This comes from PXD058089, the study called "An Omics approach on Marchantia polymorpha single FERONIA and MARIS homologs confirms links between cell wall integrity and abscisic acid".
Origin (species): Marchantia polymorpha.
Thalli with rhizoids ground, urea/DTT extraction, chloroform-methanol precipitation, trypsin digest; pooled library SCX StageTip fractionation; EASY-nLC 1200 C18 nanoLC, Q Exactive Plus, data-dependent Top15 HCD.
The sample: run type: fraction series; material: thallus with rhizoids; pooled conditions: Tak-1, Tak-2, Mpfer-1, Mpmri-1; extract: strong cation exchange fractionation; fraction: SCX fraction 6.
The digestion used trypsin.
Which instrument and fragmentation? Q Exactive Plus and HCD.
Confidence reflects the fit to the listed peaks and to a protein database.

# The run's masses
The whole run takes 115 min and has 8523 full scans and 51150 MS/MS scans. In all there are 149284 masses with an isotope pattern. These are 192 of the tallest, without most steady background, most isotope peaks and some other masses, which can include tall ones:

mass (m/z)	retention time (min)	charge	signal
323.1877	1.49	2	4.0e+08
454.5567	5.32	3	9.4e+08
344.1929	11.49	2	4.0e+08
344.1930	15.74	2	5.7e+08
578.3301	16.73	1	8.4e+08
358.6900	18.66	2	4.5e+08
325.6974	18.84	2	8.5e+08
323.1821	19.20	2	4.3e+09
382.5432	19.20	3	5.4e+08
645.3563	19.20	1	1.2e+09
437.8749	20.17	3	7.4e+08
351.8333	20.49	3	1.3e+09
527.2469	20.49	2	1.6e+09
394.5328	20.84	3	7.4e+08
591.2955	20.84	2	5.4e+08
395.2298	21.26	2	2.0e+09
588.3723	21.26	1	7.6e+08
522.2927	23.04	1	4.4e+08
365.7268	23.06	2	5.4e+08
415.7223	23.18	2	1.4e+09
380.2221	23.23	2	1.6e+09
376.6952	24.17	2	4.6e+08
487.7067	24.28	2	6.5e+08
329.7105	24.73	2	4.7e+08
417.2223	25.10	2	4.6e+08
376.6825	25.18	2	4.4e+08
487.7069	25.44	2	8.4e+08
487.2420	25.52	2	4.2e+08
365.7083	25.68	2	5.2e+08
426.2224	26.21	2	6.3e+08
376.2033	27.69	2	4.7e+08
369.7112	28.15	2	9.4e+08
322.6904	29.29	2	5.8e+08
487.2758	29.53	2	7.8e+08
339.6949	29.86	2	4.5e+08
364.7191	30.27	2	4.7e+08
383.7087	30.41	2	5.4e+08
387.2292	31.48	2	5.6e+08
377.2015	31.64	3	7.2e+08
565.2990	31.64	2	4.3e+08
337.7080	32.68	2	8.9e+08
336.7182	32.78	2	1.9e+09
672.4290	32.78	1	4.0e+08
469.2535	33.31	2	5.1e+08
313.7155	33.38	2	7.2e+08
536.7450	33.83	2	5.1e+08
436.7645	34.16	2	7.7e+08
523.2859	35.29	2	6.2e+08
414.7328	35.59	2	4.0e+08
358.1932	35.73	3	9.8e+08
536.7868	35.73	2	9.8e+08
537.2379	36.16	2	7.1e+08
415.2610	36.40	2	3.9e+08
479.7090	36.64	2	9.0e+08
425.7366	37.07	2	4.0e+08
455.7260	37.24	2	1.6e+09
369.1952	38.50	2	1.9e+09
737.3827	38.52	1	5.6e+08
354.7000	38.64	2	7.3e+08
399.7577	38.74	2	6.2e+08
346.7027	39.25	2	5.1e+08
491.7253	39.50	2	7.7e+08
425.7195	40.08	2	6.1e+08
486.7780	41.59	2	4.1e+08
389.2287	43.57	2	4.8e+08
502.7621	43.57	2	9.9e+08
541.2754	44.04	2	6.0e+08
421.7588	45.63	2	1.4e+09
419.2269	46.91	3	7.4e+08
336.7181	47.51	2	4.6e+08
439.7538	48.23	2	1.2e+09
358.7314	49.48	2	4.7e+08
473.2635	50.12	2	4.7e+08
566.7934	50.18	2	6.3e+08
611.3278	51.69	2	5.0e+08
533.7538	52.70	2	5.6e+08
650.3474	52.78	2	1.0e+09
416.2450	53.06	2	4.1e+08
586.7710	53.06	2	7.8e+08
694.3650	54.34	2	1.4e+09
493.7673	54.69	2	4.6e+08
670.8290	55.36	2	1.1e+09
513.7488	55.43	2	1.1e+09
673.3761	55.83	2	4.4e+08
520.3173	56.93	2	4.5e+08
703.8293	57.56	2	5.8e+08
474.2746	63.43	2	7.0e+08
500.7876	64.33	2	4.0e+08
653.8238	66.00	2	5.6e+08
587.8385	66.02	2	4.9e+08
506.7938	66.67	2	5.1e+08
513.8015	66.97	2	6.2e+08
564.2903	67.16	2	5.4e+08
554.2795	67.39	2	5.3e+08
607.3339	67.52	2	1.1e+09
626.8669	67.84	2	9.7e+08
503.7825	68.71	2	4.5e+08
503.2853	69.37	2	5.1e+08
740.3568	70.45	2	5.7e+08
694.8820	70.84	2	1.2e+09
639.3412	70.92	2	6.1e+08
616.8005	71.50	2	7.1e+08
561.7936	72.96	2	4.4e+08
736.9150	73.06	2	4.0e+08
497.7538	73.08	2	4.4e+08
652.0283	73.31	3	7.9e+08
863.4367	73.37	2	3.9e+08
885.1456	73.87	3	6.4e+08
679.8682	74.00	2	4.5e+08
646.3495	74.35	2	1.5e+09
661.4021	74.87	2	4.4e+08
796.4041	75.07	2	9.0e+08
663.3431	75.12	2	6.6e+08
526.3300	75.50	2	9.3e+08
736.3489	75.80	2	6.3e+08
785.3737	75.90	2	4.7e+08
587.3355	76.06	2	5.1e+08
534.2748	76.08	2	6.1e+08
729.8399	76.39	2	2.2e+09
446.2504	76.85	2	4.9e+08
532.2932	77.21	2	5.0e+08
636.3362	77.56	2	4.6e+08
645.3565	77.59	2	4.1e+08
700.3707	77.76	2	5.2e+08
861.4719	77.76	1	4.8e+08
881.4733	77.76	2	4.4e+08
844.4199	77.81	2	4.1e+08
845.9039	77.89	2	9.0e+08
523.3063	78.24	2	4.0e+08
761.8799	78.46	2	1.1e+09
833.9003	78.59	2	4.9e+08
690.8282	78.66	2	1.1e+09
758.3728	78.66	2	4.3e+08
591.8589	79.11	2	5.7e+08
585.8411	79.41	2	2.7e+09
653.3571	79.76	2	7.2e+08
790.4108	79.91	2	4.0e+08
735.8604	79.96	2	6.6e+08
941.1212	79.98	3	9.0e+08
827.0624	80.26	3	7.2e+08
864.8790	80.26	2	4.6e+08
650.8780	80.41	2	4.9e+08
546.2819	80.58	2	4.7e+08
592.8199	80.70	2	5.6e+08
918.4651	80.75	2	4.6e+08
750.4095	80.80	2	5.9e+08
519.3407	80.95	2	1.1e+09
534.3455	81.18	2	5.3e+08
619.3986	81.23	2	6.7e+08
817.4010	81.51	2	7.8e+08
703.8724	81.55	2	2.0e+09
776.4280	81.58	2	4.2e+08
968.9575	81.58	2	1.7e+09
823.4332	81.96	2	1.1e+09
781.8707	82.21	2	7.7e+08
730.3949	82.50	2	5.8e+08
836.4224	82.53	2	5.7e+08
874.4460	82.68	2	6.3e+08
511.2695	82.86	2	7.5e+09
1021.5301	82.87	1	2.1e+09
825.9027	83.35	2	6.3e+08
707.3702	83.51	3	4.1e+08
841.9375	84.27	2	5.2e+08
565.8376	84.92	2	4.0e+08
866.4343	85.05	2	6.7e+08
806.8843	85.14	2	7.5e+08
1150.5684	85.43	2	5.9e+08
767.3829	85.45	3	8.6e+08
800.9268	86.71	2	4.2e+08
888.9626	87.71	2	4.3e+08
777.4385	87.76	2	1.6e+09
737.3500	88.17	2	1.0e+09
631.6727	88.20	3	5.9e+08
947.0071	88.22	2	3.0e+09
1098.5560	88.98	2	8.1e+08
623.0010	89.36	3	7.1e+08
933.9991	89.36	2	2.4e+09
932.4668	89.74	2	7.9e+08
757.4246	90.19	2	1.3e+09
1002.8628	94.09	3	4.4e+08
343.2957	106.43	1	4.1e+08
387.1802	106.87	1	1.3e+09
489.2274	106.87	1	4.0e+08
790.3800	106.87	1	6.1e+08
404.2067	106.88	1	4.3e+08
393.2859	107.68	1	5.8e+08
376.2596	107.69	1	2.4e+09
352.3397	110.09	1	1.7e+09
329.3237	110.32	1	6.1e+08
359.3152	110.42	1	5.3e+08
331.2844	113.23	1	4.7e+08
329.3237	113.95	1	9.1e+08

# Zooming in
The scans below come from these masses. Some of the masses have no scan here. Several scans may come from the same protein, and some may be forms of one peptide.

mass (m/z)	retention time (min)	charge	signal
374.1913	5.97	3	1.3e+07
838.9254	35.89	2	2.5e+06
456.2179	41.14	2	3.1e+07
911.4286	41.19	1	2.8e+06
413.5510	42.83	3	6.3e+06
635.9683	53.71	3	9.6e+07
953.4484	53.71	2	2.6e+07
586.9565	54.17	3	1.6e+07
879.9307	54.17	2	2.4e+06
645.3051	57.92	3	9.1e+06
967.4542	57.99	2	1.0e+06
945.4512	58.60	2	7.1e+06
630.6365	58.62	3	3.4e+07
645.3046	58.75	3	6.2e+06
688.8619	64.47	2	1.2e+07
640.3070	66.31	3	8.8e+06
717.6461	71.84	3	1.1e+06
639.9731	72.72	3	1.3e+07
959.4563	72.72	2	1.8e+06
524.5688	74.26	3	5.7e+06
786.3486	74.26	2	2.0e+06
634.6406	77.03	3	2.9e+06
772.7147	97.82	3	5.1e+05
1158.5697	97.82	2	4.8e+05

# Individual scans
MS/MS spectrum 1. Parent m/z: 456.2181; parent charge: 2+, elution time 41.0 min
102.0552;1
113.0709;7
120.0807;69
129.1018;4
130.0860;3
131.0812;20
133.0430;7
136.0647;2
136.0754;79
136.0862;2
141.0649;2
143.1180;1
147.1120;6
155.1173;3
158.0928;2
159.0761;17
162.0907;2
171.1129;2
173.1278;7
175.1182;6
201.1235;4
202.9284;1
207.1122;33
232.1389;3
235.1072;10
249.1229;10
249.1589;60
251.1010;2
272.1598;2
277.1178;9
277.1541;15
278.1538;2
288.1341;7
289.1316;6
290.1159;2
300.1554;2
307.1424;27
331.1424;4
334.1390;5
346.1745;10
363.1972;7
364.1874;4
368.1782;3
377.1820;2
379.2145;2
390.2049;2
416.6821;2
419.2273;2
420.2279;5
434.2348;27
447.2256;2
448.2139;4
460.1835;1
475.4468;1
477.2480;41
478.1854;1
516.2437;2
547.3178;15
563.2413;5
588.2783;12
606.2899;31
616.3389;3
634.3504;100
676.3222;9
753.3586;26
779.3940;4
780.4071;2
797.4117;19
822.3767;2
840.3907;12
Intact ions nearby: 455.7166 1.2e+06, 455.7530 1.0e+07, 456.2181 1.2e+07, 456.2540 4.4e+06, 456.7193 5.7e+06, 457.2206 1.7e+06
Marked peaks: imm E at 102.06; imm F at 120.08; y1-H2O at 129.10; y1-NH3 at 130.09; a2 at 131.08; imm C(cam) at 133.04; b2-H2O at 141.06; y1 at 147.11; b2 at 159.08; b3-H2O at 288.13; y2-H2O at 289.13; y2-NH3 at 290.12; internal EGL at 300.16; y2 at 307.14; internal GLC[+57.0215] at 331.14; internal FEG at 334.14; y6-H2O^2+ at 368.18; y6^2+ at 377.18; y3 at 420.23; internal FEGL at 447.23; internal EGLC[+57.0215] at 460.18; y4 at 477.25; y5-H2O at 588.28; y5 at 606.29; y6 at 753.36; y7-H2O at 822.38; y7 at 840.39
ID: ASFEGLC[+57.0215]K
Reliability: firm, 99%
Also possible: none in contention
Likely also present: LYSIASTR (2+), giving y1 at 175.12; b2 at 277.15; y3 at 363.20; b3 at 364.19; y4 at 434.23; y5 at 547.32; y6 at 634.35; y7 at 797.41

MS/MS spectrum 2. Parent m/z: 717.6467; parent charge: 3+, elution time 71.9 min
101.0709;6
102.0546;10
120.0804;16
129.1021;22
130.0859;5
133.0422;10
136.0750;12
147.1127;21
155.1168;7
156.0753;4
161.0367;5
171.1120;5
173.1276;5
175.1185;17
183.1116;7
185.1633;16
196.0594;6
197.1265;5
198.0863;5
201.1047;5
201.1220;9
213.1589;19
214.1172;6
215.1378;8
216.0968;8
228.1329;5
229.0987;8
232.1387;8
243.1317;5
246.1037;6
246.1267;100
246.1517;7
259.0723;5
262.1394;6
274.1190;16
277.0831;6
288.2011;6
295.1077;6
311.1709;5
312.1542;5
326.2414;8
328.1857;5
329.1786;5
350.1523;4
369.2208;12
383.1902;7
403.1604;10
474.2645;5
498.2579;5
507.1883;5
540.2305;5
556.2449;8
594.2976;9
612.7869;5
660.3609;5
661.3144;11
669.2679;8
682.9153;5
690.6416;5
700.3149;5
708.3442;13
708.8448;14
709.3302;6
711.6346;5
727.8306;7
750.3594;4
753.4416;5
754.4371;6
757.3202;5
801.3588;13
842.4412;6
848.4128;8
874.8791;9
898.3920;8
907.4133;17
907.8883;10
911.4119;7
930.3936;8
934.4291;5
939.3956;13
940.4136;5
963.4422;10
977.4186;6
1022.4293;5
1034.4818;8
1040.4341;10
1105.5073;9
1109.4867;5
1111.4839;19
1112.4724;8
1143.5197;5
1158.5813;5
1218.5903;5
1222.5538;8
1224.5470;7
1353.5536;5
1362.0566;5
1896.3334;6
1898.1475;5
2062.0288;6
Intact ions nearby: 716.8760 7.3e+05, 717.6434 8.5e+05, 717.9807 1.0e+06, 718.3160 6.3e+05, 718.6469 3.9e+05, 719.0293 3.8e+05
Marked peaks: imm E at 102.05; imm F at 120.08; y1-H2O at 129.10; y1-NH3 at 130.09; a1 at 133.04; imm Y at 136.08; y1 at 147.11; a2 at 246.13; y2 at 262.14; b2 at 274.12; b3 at 403.16; y4 at 540.23; y9^2+ at 556.24; y10^2+ at 612.79; y5 at 669.27; precursor-H2O^3+ at 711.63; y12^2+ at 727.83; y13^2+ at 801.36; y14^2+ at 874.88; y7 at 911.41; y15-H2O^2+ at 930.39; y15^2+ at 939.40; b8-H2O at 1022.43; b8 at 1040.43; b9 at 1111.48; y10 at 1224.55
ID: C[+57.0215]IEM[+15.9949]FTEIAENKEDYDK
Reliability: firm, 99%
Also possible: none in contention

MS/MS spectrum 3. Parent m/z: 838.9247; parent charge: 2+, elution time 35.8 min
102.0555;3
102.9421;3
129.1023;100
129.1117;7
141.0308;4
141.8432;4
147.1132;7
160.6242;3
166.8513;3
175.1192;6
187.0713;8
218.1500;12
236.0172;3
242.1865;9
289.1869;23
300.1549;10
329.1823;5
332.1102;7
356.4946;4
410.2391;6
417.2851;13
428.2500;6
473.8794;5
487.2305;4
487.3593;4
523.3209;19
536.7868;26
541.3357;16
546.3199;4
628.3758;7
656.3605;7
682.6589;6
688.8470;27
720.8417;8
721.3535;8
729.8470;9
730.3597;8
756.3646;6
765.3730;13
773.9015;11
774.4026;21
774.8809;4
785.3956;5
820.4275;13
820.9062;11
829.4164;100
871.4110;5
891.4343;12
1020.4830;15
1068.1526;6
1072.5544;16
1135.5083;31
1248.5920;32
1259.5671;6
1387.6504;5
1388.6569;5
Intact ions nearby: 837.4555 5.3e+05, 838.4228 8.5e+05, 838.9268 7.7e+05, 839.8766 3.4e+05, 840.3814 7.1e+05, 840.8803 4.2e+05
Marked peaks: a1 at 102.06; y1-H2O at 129.10; y1 at 147.11; b2 at 187.07; y2 at 218.15; internal LK at 242.19; y3 at 289.19; b3 at 300.15; internal EKA at 329.18; internal DES at 332.11; b4-H2O at 410.24; y4 at 417.29; b4 at 428.25; b5-H2O at 523.32; b5 at 541.34; y5 at 546.32; b6 at 656.36; y12^2+ at 688.85; b13-H2O^2+ at 720.84; b13^2+ at 729.85; b14-H2O^2+ at 756.36; b14^2+ at 765.37; y14^2+ at 773.90; y14^2+ isotope at 774.40; b7 at 785.40; precursor-H2O^2+ at 829.42; y8 at 891.43; y9 at 1020.48; y10 at 1135.51; y11 at 1248.59; b11 at 1259.57; b12 at 1387.65; b12 isotope at 1388.66
ID: EGLKLDESEEEKAAK isolated at M+1
Reliability: firm, 99%
Also possible: none in contention

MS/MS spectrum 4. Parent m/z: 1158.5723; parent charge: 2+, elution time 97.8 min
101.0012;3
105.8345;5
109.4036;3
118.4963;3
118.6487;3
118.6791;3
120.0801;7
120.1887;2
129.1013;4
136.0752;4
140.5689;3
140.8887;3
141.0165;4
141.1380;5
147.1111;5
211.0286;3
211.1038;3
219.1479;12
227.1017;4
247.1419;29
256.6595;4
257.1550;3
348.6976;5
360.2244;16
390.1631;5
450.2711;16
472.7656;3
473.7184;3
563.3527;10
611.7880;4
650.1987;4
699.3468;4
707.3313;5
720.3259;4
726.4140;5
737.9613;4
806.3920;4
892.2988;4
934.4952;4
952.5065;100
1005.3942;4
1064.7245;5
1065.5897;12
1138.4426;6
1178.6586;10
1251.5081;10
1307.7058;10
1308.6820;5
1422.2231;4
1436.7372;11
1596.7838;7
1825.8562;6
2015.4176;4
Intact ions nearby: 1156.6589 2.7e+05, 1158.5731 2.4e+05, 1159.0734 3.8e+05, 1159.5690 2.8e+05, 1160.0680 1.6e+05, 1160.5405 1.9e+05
Marked peaks: imm F at 120.08; y1-H2O at 129.10; imm Y at 136.08; y1 at 147.11; a2 at 219.15; internal PE at 227.10; b2 at 247.14; b3 at 360.22; internal PEY at 390.16; y4 at 450.27; y5 at 563.35; internal PEYLGF at 707.33; b6 at 720.33; y6 at 726.41; y8-H2O at 934.50; y8 at 952.51; y9 at 1065.59; b9 at 1138.44; y10 at 1178.66; b10 at 1251.51; y11 at 1307.71; y12 at 1436.74; y13 at 1596.78; y15 at 1825.86
ID: VFIMDNC[+57.0215]EELIPEYLGFVK
Reliability: firm, 99%
Also possible: none in contention

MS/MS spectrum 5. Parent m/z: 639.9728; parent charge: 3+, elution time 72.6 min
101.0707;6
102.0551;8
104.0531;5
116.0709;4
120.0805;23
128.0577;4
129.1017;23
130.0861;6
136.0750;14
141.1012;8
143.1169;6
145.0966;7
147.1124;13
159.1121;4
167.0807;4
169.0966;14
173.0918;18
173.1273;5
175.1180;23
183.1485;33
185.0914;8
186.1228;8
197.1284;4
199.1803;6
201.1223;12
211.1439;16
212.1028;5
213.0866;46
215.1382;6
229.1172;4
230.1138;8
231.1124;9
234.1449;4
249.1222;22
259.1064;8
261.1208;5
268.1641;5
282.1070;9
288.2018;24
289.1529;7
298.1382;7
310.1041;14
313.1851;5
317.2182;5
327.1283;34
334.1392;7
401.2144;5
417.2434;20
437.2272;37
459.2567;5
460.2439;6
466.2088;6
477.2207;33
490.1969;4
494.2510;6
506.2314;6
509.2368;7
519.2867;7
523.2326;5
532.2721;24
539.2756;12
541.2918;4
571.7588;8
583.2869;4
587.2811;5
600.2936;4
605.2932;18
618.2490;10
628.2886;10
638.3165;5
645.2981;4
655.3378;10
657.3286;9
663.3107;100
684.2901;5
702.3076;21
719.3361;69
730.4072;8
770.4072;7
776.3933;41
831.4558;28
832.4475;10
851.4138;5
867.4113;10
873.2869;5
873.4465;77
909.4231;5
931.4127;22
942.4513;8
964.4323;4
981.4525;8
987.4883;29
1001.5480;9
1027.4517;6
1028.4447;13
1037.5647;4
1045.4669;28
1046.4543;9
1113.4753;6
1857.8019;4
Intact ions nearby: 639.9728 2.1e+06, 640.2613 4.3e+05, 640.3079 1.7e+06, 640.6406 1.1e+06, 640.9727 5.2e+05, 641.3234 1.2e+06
Marked peaks: imm E at 102.06; imm M at 104.05; y1 at 175.12; internal PI-CO at 183.15; internal PD-CO at 185.09; internal EV-CO at 201.12; internal PI at 211.14; internal NP at 212.10; internal PD at 213.09; internal EV at 229.12; y2 at 288.20; b3-CH4SO at 313.19; internal NPD at 327.13; y3 at 417.24; y7^2+ at 437.23; b8^2+ at 466.21; internal M[+15.9949]EVN at 490.20; y8^2+ at 494.25; b4 at 506.23; b9^2+ at 523.23; y4 at 532.27; b5-CH4SO at 541.29; b10^2+ at 571.76; b5-H2O at 587.28; y10^2+ at 600.29; b5 at 605.29; y5-H2O at 645.30; b6-CH4SO at 655.34; y5 at 663.31; b6-NH3 at 702.31; b6 at 719.34; y6 at 776.39; b8-CH4SO at 867.41; y7 at 873.45; b8 at 931.41; y8 at 987.49; b9-H2O at 1027.45; b9 at 1045.47
ID: KTM[+15.9949]EVNPDNPIMDELR
Reliability: firm, 99%
Also possible: none in contention

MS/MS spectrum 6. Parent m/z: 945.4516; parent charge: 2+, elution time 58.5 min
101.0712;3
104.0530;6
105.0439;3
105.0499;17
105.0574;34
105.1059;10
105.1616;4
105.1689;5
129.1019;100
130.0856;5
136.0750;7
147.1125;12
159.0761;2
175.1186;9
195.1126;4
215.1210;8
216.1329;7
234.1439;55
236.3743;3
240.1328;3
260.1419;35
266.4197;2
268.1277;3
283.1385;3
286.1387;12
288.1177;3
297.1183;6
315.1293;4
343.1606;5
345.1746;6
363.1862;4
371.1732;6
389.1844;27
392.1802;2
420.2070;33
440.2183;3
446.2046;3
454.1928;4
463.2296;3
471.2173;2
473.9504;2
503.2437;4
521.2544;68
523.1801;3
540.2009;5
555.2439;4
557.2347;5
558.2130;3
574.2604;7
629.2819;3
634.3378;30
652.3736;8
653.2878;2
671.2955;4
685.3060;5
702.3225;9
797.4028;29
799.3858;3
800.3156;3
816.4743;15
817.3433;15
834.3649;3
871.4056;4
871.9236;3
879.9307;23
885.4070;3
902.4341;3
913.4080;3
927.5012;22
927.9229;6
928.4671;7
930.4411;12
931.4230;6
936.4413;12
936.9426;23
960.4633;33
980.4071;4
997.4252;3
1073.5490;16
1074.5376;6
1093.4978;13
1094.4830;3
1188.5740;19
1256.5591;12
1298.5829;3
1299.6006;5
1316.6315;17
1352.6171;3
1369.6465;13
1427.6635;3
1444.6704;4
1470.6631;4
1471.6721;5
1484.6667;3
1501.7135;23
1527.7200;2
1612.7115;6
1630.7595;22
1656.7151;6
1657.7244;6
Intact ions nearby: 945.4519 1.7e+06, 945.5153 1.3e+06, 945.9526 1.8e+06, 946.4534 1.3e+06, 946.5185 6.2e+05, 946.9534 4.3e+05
Marked peaks: imm Q at 101.07; imm M at 104.05; y1-H2O at 129.10; y1-NH3 at 130.09; imm Y at 136.08; y1 at 147.11; internal TG at 159.08; y2-H2O at 216.13; y2 at 234.14; b2 at 260.14; internal TGE at 288.12; internal EGQ-H2O at 297.12; internal EGQ at 315.13; y3-H2O at 345.17; y3 at 363.19; b3-H2O at 371.17; b3 at 389.18; internal DIY at 392.18; y4 at 420.21; internal IYY at 440.22; b4 at 446.20; y5-H2O at 503.24; y5 at 521.25; internal DIYY at 555.24; b5-NH3 at 557.23; b5 at 574.26; y6 at 634.34; b6 at 702.32; y7 at 797.40; b7-NH3 at 800.32; b7 at 817.34; y15^2+ at 879.93; a8 at 902.43; b8-NH3 at 913.41; b8 at 930.44; precursor-H2O^2+ at 936.44; precursor-NH3^2+ at 936.94; y8 at 960.46; y9 at 1073.55; b9 at 1093.50; y10 at 1188.57; b10 at 1256.56; y11-NH3 at 1299.60; y11 at 1316.63; b11-NH3 at 1352.62; b11 at 1369.65; y12-NH3 at 1427.66; y13 at 1501.71; b13 at 1527.72; y14 at 1630.76
ID: MKEGQQDIYYITGESK
Reliability: firm, 99%
Also possible: none in contention

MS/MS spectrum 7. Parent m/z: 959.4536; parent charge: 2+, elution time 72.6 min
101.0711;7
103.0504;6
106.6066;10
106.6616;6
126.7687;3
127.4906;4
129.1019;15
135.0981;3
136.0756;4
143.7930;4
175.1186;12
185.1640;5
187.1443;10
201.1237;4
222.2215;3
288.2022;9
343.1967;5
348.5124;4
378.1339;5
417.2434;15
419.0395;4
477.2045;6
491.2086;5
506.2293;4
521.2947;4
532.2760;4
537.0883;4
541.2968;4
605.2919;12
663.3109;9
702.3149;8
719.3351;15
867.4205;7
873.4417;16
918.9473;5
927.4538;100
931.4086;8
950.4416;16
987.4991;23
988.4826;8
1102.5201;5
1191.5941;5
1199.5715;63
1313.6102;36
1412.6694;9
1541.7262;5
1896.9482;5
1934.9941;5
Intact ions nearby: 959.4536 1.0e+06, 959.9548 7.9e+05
Same neutral mass as scan 5, in a different charge state and at about the same time. Recurring here: that scan's b8, y1, y2, y3, y4, y5, y7 and y8.
Marked peaks: y1 at 175.12; y2 at 288.20; internal TM[+15.9949]E at 378.13; y3 at 417.24; b4 at 506.23; y4 at 532.28; b5-CH4SO at 541.30; b5 at 605.29; y5 at 663.31; b6-NH3 at 702.31; b6 at 719.34; b8-CH4SO at 867.42; y7 at 873.44; precursor-CH4SO^2+ at 927.45; b8 at 931.41; precursor-H2O^2+ at 950.44; y8 at 987.50; y9 at 1102.52; b11-CH4SO at 1191.59; y10 at 1199.57; y11 at 1313.61; y12 at 1412.67; y13 at 1541.73
ID: KTM[+15.9949]EVNPDNPIMDELR
Reliability: firm, 99%
Also possible: none in contention

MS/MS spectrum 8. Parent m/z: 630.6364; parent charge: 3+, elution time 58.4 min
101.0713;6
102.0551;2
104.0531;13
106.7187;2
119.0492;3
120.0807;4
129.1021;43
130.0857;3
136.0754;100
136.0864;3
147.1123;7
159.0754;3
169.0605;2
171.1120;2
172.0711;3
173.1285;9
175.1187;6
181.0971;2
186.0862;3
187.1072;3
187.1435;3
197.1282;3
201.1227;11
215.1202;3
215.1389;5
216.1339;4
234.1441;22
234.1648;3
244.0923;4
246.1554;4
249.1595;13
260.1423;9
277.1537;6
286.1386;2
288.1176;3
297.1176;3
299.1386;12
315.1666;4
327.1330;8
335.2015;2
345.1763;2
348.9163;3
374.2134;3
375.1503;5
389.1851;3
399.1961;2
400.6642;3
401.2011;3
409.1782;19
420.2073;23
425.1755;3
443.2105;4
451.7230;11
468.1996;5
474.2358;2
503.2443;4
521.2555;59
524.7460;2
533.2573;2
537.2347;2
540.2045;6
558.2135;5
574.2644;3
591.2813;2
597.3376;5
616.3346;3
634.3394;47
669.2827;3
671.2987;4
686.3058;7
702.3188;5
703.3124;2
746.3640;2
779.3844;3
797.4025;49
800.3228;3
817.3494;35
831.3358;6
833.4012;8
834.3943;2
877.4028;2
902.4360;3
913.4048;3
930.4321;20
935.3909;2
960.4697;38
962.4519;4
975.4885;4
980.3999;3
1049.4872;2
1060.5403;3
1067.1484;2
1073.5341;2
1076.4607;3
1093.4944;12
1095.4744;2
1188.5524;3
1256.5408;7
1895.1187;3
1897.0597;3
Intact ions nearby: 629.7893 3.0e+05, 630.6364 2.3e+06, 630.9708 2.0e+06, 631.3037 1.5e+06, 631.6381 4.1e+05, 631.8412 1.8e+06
The same neutral mass as scan 6, in a different charge state and at about the same time. Recurring here: scan 6's b9, y1, y2, y4, y5, y6, y7 and y8.
Marked peaks: imm Q at 101.07; imm E at 102.06; imm M at 104.05; y1-H2O at 129.10; y1-NH3 at 130.09; imm Y at 136.08; y1 at 147.11; internal TG at 159.08; internal GQ at 186.09; internal IT-CO at 187.14; internal IT-H2O at 197.13; internal IT at 215.14; y2-H2O at 216.13; y2 at 234.14; internal QD at 244.09; internal IY-CO at 249.16; b2 at 260.14; internal IY at 277.15; internal TGE at 288.12; internal YY-CO at 299.14; internal KEG at 315.17; internal YY at 327.13; y3-H2O at 345.18; internal TGES at 375.15; b3 at 389.19; b7-NH3^2+ at 400.66; internal ITGE at 401.20; b7^2+ at 409.18; y4 at 420.21; y5-H2O at 503.24; y5 at 521.26; b5 at 574.26; y6-H2O at 616.33; y6 at 634.34; b6 at 702.32; y7-H2O at 779.38; y7 at 797.40; b7-NH3 at 800.32; b7 at 817.35; a8 at 902.44; b8-NH3 at 913.40; b8 at 930.43; y8 at 960.47; b9-NH3 at 1076.46; b9 at 1093.49
ID: MKEGQQDIYYITGESK
Reliability: firm, 99%
Also possible: none in contention

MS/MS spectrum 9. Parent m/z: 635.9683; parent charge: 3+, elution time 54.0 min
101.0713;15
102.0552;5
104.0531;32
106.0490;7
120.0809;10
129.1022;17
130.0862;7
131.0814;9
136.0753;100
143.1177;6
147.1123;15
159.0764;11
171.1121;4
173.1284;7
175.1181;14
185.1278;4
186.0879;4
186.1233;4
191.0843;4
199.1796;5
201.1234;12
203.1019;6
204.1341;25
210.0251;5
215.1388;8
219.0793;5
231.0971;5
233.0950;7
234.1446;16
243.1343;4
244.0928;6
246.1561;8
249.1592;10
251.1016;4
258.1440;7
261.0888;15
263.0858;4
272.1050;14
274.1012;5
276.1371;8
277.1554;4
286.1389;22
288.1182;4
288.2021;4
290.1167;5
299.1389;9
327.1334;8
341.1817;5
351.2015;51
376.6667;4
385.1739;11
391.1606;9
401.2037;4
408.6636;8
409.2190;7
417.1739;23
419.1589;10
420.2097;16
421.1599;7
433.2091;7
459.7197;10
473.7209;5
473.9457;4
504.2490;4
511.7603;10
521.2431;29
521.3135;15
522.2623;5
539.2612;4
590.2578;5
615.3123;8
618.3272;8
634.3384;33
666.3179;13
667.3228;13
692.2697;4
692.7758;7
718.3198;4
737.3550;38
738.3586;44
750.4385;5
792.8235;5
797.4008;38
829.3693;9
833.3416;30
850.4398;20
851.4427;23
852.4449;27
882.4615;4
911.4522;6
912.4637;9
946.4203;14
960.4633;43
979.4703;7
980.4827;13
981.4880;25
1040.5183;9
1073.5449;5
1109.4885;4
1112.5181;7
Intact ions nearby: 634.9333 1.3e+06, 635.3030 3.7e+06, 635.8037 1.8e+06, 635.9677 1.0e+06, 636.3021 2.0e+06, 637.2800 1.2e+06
Against scan 6, the neutral mass is about 15.99 Da heavier. Recurring here: that scan's y1, y2, y4, y6, y7, y8 and y9. Shifted by that mass: that scan's b2 to 276.14, b5 to 590.26, b6 to 718.32, b7 to 833.34, b8 to 946.42.
Marked peaks: imm Q at 101.07; imm E at 102.06; imm M at 104.05; y1-H2O at 129.10; y1-NH3 at 130.09; imm Y at 136.08; y1 at 147.11; y2 at 234.14; internal GES at 274.10; b2 at 276.14; internal TGE at 288.12; b3-CH4SO at 341.18; internal ITGE at 401.20; b7-NH3^2+ at 408.66; b7^2+ at 417.17; y4 at 420.21; b8^2+ at 473.72; b5 at 590.26; y6 at 634.34; b6 at 718.32; y7 at 797.40; b7 at 833.34; b8 at 946.42; y8 at 960.46; y9 at 1073.54; b9 at 1109.49
ID: M[+15.9949]KEGQQDIYYITGESK
Reliability: firm, 99%
Also possible: none in contention
Likely also present: ASMEIAQEYAR (2+), giving b2 at 159.08; y1 at 175.12; y2 at 246.16; b3 at 290.12; y3 at 409.22; b4 at 419.16; y5 at 666.32; y6 at 737.36; y7 at 850.44

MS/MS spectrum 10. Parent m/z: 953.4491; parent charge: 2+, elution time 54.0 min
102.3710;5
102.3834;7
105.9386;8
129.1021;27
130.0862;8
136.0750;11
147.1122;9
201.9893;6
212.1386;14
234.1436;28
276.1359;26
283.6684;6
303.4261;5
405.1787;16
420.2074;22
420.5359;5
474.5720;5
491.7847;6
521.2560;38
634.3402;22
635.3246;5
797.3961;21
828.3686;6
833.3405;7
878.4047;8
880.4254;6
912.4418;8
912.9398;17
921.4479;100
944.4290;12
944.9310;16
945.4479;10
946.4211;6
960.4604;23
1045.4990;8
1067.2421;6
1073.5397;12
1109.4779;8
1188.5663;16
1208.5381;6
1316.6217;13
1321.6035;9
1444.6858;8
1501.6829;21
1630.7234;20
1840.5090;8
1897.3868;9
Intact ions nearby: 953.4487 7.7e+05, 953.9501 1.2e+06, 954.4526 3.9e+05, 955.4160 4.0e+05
The same neutral mass as scan 9, in a different charge state and at about the same time. Shared peaks include that scan's b9, y1, y2, y4, y6, y7, y8 and y9.
Marked peaks: y1-H2O at 129.10; y1-NH3 at 130.09; imm Y at 136.08; y1 at 147.11; b2-CH4SO at 212.14; y2 at 234.14; b2 at 276.14; b3 at 405.18; y4 at 420.21; y5 at 521.26; y6 at 634.34; y7 at 797.40; b14-NH3^2+ at 828.37; b7 at 833.34; precursor-CH4SO^2+ at 921.45; precursor-H2O^2+ at 944.43; precursor-NH3^2+ at 944.93; b8 at 946.42; y8 at 960.46; y9 at 1073.54; b9 at 1109.48; y10 at 1188.57; y11 at 1316.62; y12 at 1444.69; y13 at 1501.68; y14 at 1630.72
ID: M[+15.9949]KEGQQDIYYITGESK
Reliability: firm, 99%
Also possible: none in contention

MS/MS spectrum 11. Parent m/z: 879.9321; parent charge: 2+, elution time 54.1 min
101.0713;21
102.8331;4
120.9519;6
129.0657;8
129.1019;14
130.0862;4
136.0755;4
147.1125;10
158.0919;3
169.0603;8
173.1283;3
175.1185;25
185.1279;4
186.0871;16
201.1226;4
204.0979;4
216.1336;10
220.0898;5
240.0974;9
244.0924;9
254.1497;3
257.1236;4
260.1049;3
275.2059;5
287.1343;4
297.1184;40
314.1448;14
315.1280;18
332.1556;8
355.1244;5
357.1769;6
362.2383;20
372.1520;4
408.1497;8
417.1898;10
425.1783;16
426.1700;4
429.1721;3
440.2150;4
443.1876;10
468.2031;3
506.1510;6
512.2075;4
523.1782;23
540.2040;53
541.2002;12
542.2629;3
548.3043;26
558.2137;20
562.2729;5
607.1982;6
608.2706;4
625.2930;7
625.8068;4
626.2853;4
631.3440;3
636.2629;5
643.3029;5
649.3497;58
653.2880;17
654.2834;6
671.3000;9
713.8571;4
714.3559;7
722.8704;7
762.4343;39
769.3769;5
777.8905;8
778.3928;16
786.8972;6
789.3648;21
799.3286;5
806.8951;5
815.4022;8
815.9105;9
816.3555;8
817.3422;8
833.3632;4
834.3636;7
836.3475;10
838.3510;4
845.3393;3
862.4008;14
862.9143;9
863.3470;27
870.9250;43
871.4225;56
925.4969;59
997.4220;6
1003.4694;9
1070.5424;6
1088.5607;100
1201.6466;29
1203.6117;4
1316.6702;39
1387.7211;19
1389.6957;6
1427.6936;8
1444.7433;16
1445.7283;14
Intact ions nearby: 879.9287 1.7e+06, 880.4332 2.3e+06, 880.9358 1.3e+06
Marked peaks: imm Q at 101.07; y1-H2O at 129.10; y1-NH3 at 130.09; imm Y at 136.08; y1 at 147.11; internal GQ-CO at 158.09; b2-H2O at 169.06; internal GQ at 186.09; internal SK at 216.13; internal QD at 244.09; internal QQ at 257.12; y2 at 275.21; a3 at 287.13; b3-H2O at 297.12; internal GQQ at 314.14; b3 at 315.13; internal QDI at 357.18; y3 at 362.24; internal QQD at 372.15; b4-H2O at 425.18; internal GQQD at 429.17; internal IYY at 440.22; b4 at 443.19; b5-H2O at 540.20; y5 at 548.30; b5 at 558.21; y6-H2O at 631.34; a6 at 643.30; y6 at 649.35; b6-H2O at 653.29; b6 at 671.30; y12-H2O^2+ at 713.86; y12-NH3^2+ at 714.36; y12^2+ at 722.87; y7 at 762.43; y13-H2O^2+ at 777.89; y13-NH3^2+ at 778.39; y13^2+ at 786.90; y14-NH3^2+ at 806.90; y14^2+ at 815.40; y14^2+ isotope at 815.91; b7-H2O at 816.36; b7-NH3 at 817.34; b7 at 834.36; precursor-H2O^2+ at 870.93; precursor-NH3^2+ at 871.42; y8 at 925.50; b8 at 997.42; y9-H2O at 1070.54; y9 at 1088.56; y10 at 1201.65; y11 at 1316.67; y12-NH3 at 1427.69; y12 at 1444.74
ID: EGQQDIYYITGESKK
Reliability: firm, 99%
Also possible: none in contention

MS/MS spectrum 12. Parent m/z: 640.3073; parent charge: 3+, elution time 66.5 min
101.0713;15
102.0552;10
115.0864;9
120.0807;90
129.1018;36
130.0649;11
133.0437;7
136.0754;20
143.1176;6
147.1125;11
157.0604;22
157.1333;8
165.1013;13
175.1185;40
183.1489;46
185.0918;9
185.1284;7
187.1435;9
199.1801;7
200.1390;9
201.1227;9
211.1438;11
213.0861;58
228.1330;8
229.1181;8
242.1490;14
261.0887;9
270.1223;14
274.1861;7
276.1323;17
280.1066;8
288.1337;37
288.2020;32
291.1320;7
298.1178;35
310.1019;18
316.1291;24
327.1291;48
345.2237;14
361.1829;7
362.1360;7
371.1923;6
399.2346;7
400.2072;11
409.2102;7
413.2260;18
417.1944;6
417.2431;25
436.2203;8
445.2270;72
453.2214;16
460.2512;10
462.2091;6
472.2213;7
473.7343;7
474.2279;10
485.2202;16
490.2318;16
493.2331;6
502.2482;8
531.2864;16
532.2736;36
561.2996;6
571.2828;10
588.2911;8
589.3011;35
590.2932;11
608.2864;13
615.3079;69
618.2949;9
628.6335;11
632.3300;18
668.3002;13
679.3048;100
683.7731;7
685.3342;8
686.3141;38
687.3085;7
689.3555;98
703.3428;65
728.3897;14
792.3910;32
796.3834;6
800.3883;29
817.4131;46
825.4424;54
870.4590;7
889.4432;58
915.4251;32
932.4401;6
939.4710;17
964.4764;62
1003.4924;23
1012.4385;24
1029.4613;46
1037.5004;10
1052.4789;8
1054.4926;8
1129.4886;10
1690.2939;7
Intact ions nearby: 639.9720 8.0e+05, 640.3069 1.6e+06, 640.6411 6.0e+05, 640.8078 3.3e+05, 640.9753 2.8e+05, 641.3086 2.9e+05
Marked peaks: imm E at 102.06; y1 at 175.12; y2 at 288.20; internal NPD at 327.13; internal TME at 362.14; y3-H2O at 399.23; y7-CH4SO^2+ at 413.23; y3 at 417.24; y7-H2O^2+ at 436.22; y7^2+ at 445.23; b4-H2O at 472.22; b4 at 490.23; y8-H2O^2+ at 493.23; y8^2+ at 502.25; y4 at 532.27; b5-H2O at 571.28; b5 at 589.30; y10^2+ at 608.29; y5-CH4SO at 615.31; y5 at 679.30; b6-H2O at 685.33; b6-NH3 at 686.31; b6 at 703.34; y6-CH4SO at 728.39; y6 at 792.39; b7 at 800.39; y7-CH4SO at 825.44; y7 at 889.44; b8 at 915.43; y8 at 1003.49; b9-NH3 at 1012.44; b9 at 1029.46
ID: KTMEVNPDNPIM[+15.9949]DELR isolated at M+1
Reliability: firm, 99%
Also possible: none in contention

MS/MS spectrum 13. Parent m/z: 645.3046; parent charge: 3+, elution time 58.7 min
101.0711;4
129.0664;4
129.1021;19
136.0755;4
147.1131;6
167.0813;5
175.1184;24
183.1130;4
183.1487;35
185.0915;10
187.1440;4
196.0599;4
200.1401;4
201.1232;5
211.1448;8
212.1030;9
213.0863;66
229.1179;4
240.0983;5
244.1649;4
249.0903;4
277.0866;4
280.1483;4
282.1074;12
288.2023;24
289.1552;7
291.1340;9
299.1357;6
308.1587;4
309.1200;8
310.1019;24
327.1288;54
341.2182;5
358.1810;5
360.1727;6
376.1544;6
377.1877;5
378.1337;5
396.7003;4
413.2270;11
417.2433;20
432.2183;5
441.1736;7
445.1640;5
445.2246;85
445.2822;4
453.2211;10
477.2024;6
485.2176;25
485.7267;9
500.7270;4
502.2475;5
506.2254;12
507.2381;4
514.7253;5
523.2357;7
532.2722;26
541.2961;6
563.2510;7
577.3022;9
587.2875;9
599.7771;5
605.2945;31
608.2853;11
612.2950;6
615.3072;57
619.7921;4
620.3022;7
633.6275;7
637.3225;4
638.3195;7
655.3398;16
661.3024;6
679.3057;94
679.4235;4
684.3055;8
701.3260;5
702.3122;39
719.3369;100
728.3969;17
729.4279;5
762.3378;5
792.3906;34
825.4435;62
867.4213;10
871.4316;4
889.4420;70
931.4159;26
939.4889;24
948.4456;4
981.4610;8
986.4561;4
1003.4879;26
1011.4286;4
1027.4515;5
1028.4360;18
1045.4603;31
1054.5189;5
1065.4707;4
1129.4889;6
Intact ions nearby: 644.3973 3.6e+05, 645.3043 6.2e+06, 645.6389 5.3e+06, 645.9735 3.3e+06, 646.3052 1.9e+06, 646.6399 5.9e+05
Against scan 5, this peptide measures about 16.00 Da heavier. Shared peaks include that scan's b6, b8, b9, b9^2+, y1, y2, y3 and y4. Moved by the same mass, divided by the ion's charge: scan 5's y5 to 679.31, y6 to 792.39, y7 to 889.44, y7^2+ to 445.22, y8 to 1003.49.
Marked peaks: y1 at 175.12; internal PI-CO at 183.15; internal PD-CO at 185.09; internal EV-CO at 201.12; internal PI at 211.14; internal NP at 212.10; internal PD at 213.09; internal EV at 229.12; internal TM[+15.9949] at 249.09; internal M[+15.9949]E at 277.09; y2 at 288.20; internal NPD at 327.13; internal PIM[+15.9949] at 358.18; b6^2+ at 360.17; internal M[+15.9949]EV at 376.15; b3 at 377.19; internal TM[+15.9949]E at 378.13; y6^2+ at 396.70; y7-CH4SO^2+ at 413.23; y3 at 417.24; internal NPDN at 441.17; y7^2+ at 445.22; internal TM[+15.9949]EV at 477.20; y8^2+ at 502.25; b4 at 506.23; b9-NH3^2+ at 514.73; b9^2+ at 523.24; y4 at 532.27; b5-CH4SO at 541.30; b10-NH3^2+ at 563.25; a5 at 577.30; b5-H2O at 587.29; y10-NH3^2+ at 599.78; b5 at 605.29; y10^2+ at 608.29; y5-CH4SO at 615.31; b11-NH3^2+ at 619.79; b6-CH4SO at 655.34; y5 at 679.31; b6-H2O at 701.33; b6-NH3 at 702.31; b6 at 719.34; y6-CH4SO at 728.40; y6 at 792.39; y7-CH4SO at 825.44; b8-CH4SO at 867.42; y7-H2O at 871.43; y7 at 889.44; b8 at 931.42; y8-CH4SO at 939.49; b9-CH4SO at 981.46; y8-NH3 at 986.46; y8 at 1003.49; b9-H2O at 1027.45; b9-NH3 at 1028.44; b9 at 1045.46; y9-CH4SO at 1054.52
ID: KTM[+15.9949]EVNPDNPIM[+15.9949]DELR
Reliability: firm, 99%
Also possible: none in contention

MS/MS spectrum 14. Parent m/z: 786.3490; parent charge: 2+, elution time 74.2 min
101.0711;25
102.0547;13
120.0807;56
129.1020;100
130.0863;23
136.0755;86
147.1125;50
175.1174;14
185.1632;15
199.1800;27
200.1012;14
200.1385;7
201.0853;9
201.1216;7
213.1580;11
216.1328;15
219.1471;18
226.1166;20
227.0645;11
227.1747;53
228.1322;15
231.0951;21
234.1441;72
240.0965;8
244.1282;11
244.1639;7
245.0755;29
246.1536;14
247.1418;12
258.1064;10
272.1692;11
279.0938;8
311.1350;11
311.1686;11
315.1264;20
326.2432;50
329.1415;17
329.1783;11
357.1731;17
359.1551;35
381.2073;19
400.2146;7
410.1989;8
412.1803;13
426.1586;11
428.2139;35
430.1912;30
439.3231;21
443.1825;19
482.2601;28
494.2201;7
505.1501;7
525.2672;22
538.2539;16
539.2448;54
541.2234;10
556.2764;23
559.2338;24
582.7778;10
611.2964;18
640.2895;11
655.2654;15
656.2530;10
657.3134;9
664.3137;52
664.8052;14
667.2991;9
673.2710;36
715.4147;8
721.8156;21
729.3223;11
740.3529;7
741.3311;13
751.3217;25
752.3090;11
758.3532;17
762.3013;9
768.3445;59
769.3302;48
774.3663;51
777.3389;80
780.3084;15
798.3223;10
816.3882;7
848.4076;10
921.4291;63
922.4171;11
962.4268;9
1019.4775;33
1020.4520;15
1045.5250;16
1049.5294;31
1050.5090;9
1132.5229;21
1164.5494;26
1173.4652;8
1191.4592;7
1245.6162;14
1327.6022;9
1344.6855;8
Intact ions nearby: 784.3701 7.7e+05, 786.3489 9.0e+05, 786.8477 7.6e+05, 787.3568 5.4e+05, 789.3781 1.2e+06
Marked peaks: a1 at 102.05; imm F at 120.08; y1-H2O at 129.10; y1-NH3 at 130.09; imm Y at 136.08; y1 at 147.11; y2-H2O at 216.13; b2-H2O at 227.06; y2 at 234.14; b2 at 245.08; y3 at 381.21; y4 at 482.26; b4-H2O at 505.15; y8^2+ at 525.27; internal FYET at 541.22; y9^2+ at 582.78; y5 at 611.30; y10^2+ at 664.31; y11^2+ at 721.82; y6 at 774.37; precursor-H2O^2+ at 777.34; b6-H2O at 780.31; b6 at 798.32; y7 at 921.43; y8 at 1049.53; y9 at 1164.55; b9-H2O at 1173.47; b9 at 1191.46; y10 at 1327.60
ID: EDYDKFYETFSK
Reliability: firm, 99%
Also possible: none in contention

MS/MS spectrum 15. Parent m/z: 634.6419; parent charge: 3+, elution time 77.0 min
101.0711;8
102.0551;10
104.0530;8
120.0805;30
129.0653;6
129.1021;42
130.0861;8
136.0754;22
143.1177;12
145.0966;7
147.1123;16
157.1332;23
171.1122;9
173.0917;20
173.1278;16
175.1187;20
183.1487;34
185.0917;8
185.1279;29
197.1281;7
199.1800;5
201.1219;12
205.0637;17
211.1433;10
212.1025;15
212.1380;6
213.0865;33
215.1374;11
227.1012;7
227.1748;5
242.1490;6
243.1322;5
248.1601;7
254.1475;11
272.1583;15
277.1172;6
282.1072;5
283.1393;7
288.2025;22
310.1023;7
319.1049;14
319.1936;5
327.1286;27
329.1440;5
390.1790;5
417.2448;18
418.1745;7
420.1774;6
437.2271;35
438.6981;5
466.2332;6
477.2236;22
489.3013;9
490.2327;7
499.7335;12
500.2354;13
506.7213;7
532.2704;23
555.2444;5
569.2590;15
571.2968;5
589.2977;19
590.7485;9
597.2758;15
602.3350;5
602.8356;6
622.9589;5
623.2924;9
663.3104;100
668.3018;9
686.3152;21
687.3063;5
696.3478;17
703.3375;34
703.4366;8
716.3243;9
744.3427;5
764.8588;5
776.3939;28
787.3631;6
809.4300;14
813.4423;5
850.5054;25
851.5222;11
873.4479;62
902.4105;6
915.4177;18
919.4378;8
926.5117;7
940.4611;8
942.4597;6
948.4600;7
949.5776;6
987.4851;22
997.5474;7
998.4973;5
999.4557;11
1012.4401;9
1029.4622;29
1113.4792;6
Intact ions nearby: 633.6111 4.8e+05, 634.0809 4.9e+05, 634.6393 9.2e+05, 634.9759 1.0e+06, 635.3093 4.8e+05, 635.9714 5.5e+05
Compared with scan 7, the neutral mass is about 15.99 Da lighter. The peaks in common include that scan's y1, y2, y3, y4, y5, y7 and y8. Moved by the same mass: that scan's b4 to 490.23, b5 to 589.30, b6 to 703.34, b8 to 915.42.
Marked peaks: imm E at 102.06; imm M at 104.05; y1 at 175.12; b2-H2O at 212.14; y2 at 288.20; internal NPD at 327.13; y3 at 417.24; y7^2+ at 437.23; b4 at 490.23; b9-NH3^2+ at 506.72; y4 at 532.27; b10-NH3^2+ at 555.24; b5-H2O at 571.30; b5 at 589.30; y5 at 663.31; internal PDNPIM at 668.30; b6-NH3 at 686.32; b6 at 703.34; y6 at 776.39; y7 at 873.45; b8 at 915.42; y8 at 987.49; b9-NH3 at 1012.44; b9 at 1029.46
ID: KTMEVNPDNPIMDELR
Reliability: firm, 99%
Also possible: none in contention
Likely also present: LASILESSTPNAFSSM[+15.9949]TK (3+), giving y1 at 147.11; b2 at 185.13; y2 at 248.16; b3 at 272.16; y5 at 569.26; y6 at 716.32; y7 at 787.36

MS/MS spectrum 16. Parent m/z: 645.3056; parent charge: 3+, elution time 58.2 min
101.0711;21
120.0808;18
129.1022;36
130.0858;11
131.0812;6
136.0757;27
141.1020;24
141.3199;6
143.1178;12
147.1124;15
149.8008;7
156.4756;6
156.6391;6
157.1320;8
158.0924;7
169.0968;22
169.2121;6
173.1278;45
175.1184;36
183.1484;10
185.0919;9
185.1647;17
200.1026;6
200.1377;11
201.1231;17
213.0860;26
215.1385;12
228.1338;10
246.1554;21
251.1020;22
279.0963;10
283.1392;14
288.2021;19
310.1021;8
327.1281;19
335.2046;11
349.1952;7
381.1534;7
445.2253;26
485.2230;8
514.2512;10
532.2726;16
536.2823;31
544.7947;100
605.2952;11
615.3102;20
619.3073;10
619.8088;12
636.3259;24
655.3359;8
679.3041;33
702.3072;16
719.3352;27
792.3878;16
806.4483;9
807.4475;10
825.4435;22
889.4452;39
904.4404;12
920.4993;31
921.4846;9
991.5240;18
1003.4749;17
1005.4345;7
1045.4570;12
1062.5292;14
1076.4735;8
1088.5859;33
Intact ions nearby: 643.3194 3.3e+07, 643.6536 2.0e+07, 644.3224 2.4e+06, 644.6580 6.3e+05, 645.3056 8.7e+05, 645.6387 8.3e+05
Same precursor as scan 13. Recurring here: that scan's y1, y2, y4, y5, y6, y7, y7^2+ and y8.
Marked peaks: y1-NH3 at 158.09; y1 at 175.12; y2 at 288.20; internal NPD at 327.13; a3 at 349.20; y7^2+ at 445.23; y4 at 532.27; b5 at 605.30; y5-CH4SO at 615.31; b6-CH4SO at 655.34; y5 at 679.30; b6-NH3 at 702.31; b6 at 719.34; y6 at 792.39; y7-CH4SO at 825.44; y7 at 889.45; y8 at 1003.47; b9 at 1045.46
ID: KTM[+15.9949]EVNPDNPIM[+15.9949]DELR
Reliability: firm, 99%
Also possible: none in contention

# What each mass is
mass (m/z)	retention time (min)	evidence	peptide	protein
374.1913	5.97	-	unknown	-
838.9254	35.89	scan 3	EGLKLDESEEEKAAK isolated at M+1	Histidine kinase/HSP90-like ATPase domain-containing protein (A0A176WK91)
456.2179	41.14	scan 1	ASFEGLC[+57.0215]K	Histidine kinase/HSP90-like ATPase domain-containing protein (A0A176WK91)
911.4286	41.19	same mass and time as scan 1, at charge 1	ASFEGLC[+57.0215]K	Histidine kinase/HSP90-like ATPase domain-containing protein (A0A176WK91)
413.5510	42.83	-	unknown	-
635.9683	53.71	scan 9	M[+15.9949]KEGQQDIYYITGESK	Histidine kinase/HSP90-like ATPase domain-containing protein (A0A176WK91)
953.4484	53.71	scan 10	M[+15.9949]KEGQQDIYYITGESK	Histidine kinase/HSP90-like ATPase domain-containing protein (A0A176WK91)
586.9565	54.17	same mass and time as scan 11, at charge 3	EGQQDIYYITGESKK	Histidine kinase/HSP90-like ATPase domain-containing protein (A0A176WK91)
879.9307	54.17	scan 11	EGQQDIYYITGESKK	Histidine kinase/HSP90-like ATPase domain-containing protein (A0A176WK91)
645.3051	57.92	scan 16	KTM[+15.9949]EVNPDNPIM[+15.9949]DELR	Histidine kinase/HSP90-like ATPase domain-containing protein (A0A176WK91)
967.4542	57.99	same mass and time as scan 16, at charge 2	KTM[+15.9949]EVNPDNPIM[+15.9949]DELR	Histidine kinase/HSP90-like ATPase domain-containing protein (A0A176WK91)
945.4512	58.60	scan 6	MKEGQQDIYYITGESK	Histidine kinase/HSP90-like ATPase domain-containing protein (A0A176WK91)
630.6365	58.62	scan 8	MKEGQQDIYYITGESK	Histidine kinase/HSP90-like ATPase domain-containing protein (A0A176WK91)
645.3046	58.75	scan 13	KTM[+15.9949]EVNPDNPIM[+15.9949]DELR	Histidine kinase/HSP90-like ATPase domain-containing protein (A0A176WK91)
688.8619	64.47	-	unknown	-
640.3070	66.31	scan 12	KTMEVNPDNPIM[+15.9949]DELR isolated at M+1	Histidine kinase/HSP90-like ATPase domain-containing protein (A0A176WK91)
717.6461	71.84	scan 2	C[+57.0215]IEM[+15.9949]FTEIAENKEDYDK	Histidine kinase/HSP90-like ATPase domain-containing protein (A0A176WK91)
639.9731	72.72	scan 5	KTM[+15.9949]EVNPDNPIMDELR	Histidine kinase/HSP90-like ATPase domain-containing protein (A0A176WK91)
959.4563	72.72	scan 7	KTM[+15.9949]EVNPDNPIMDELR	Histidine kinase/HSP90-like ATPase domain-containing protein (A0A176WK91)
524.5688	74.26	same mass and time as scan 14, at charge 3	EDYDKFYETFSK	Histidine kinase/HSP90-like ATPase domain-containing protein (A0A176WK91)
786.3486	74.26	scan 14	EDYDKFYETFSK	Histidine kinase/HSP90-like ATPase domain-containing protein (A0A176WK91)
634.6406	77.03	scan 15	KTMEVNPDNPIMDELR	Histidine kinase/HSP90-like ATPase domain-containing protein (A0A176WK91)
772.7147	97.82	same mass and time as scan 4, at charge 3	VFIMDNC[+57.0215]EELIPEYLGFVK	Histidine kinase/HSP90-like ATPase domain-containing protein (A0A176WK91)
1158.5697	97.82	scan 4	VFIMDNC[+57.0215]EELIPEYLGFVK	Histidine kinase/HSP90-like ATPase domain-containing protein (A0A176WK91)

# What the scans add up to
- Scans 1, 2, 3, 4, 5, 6, 7, 8, 9, 10, 11, 12, 13, 14, 15 and 16: 8 peptides of Histidine kinase/HSP90-like ATPase domain-containing protein (AXG93_4689s1050, A0A176WK91). These scans cover residues 343-361, 395-418, 459-475, 522-536, 541-548 and 607-622 of its 703 residues.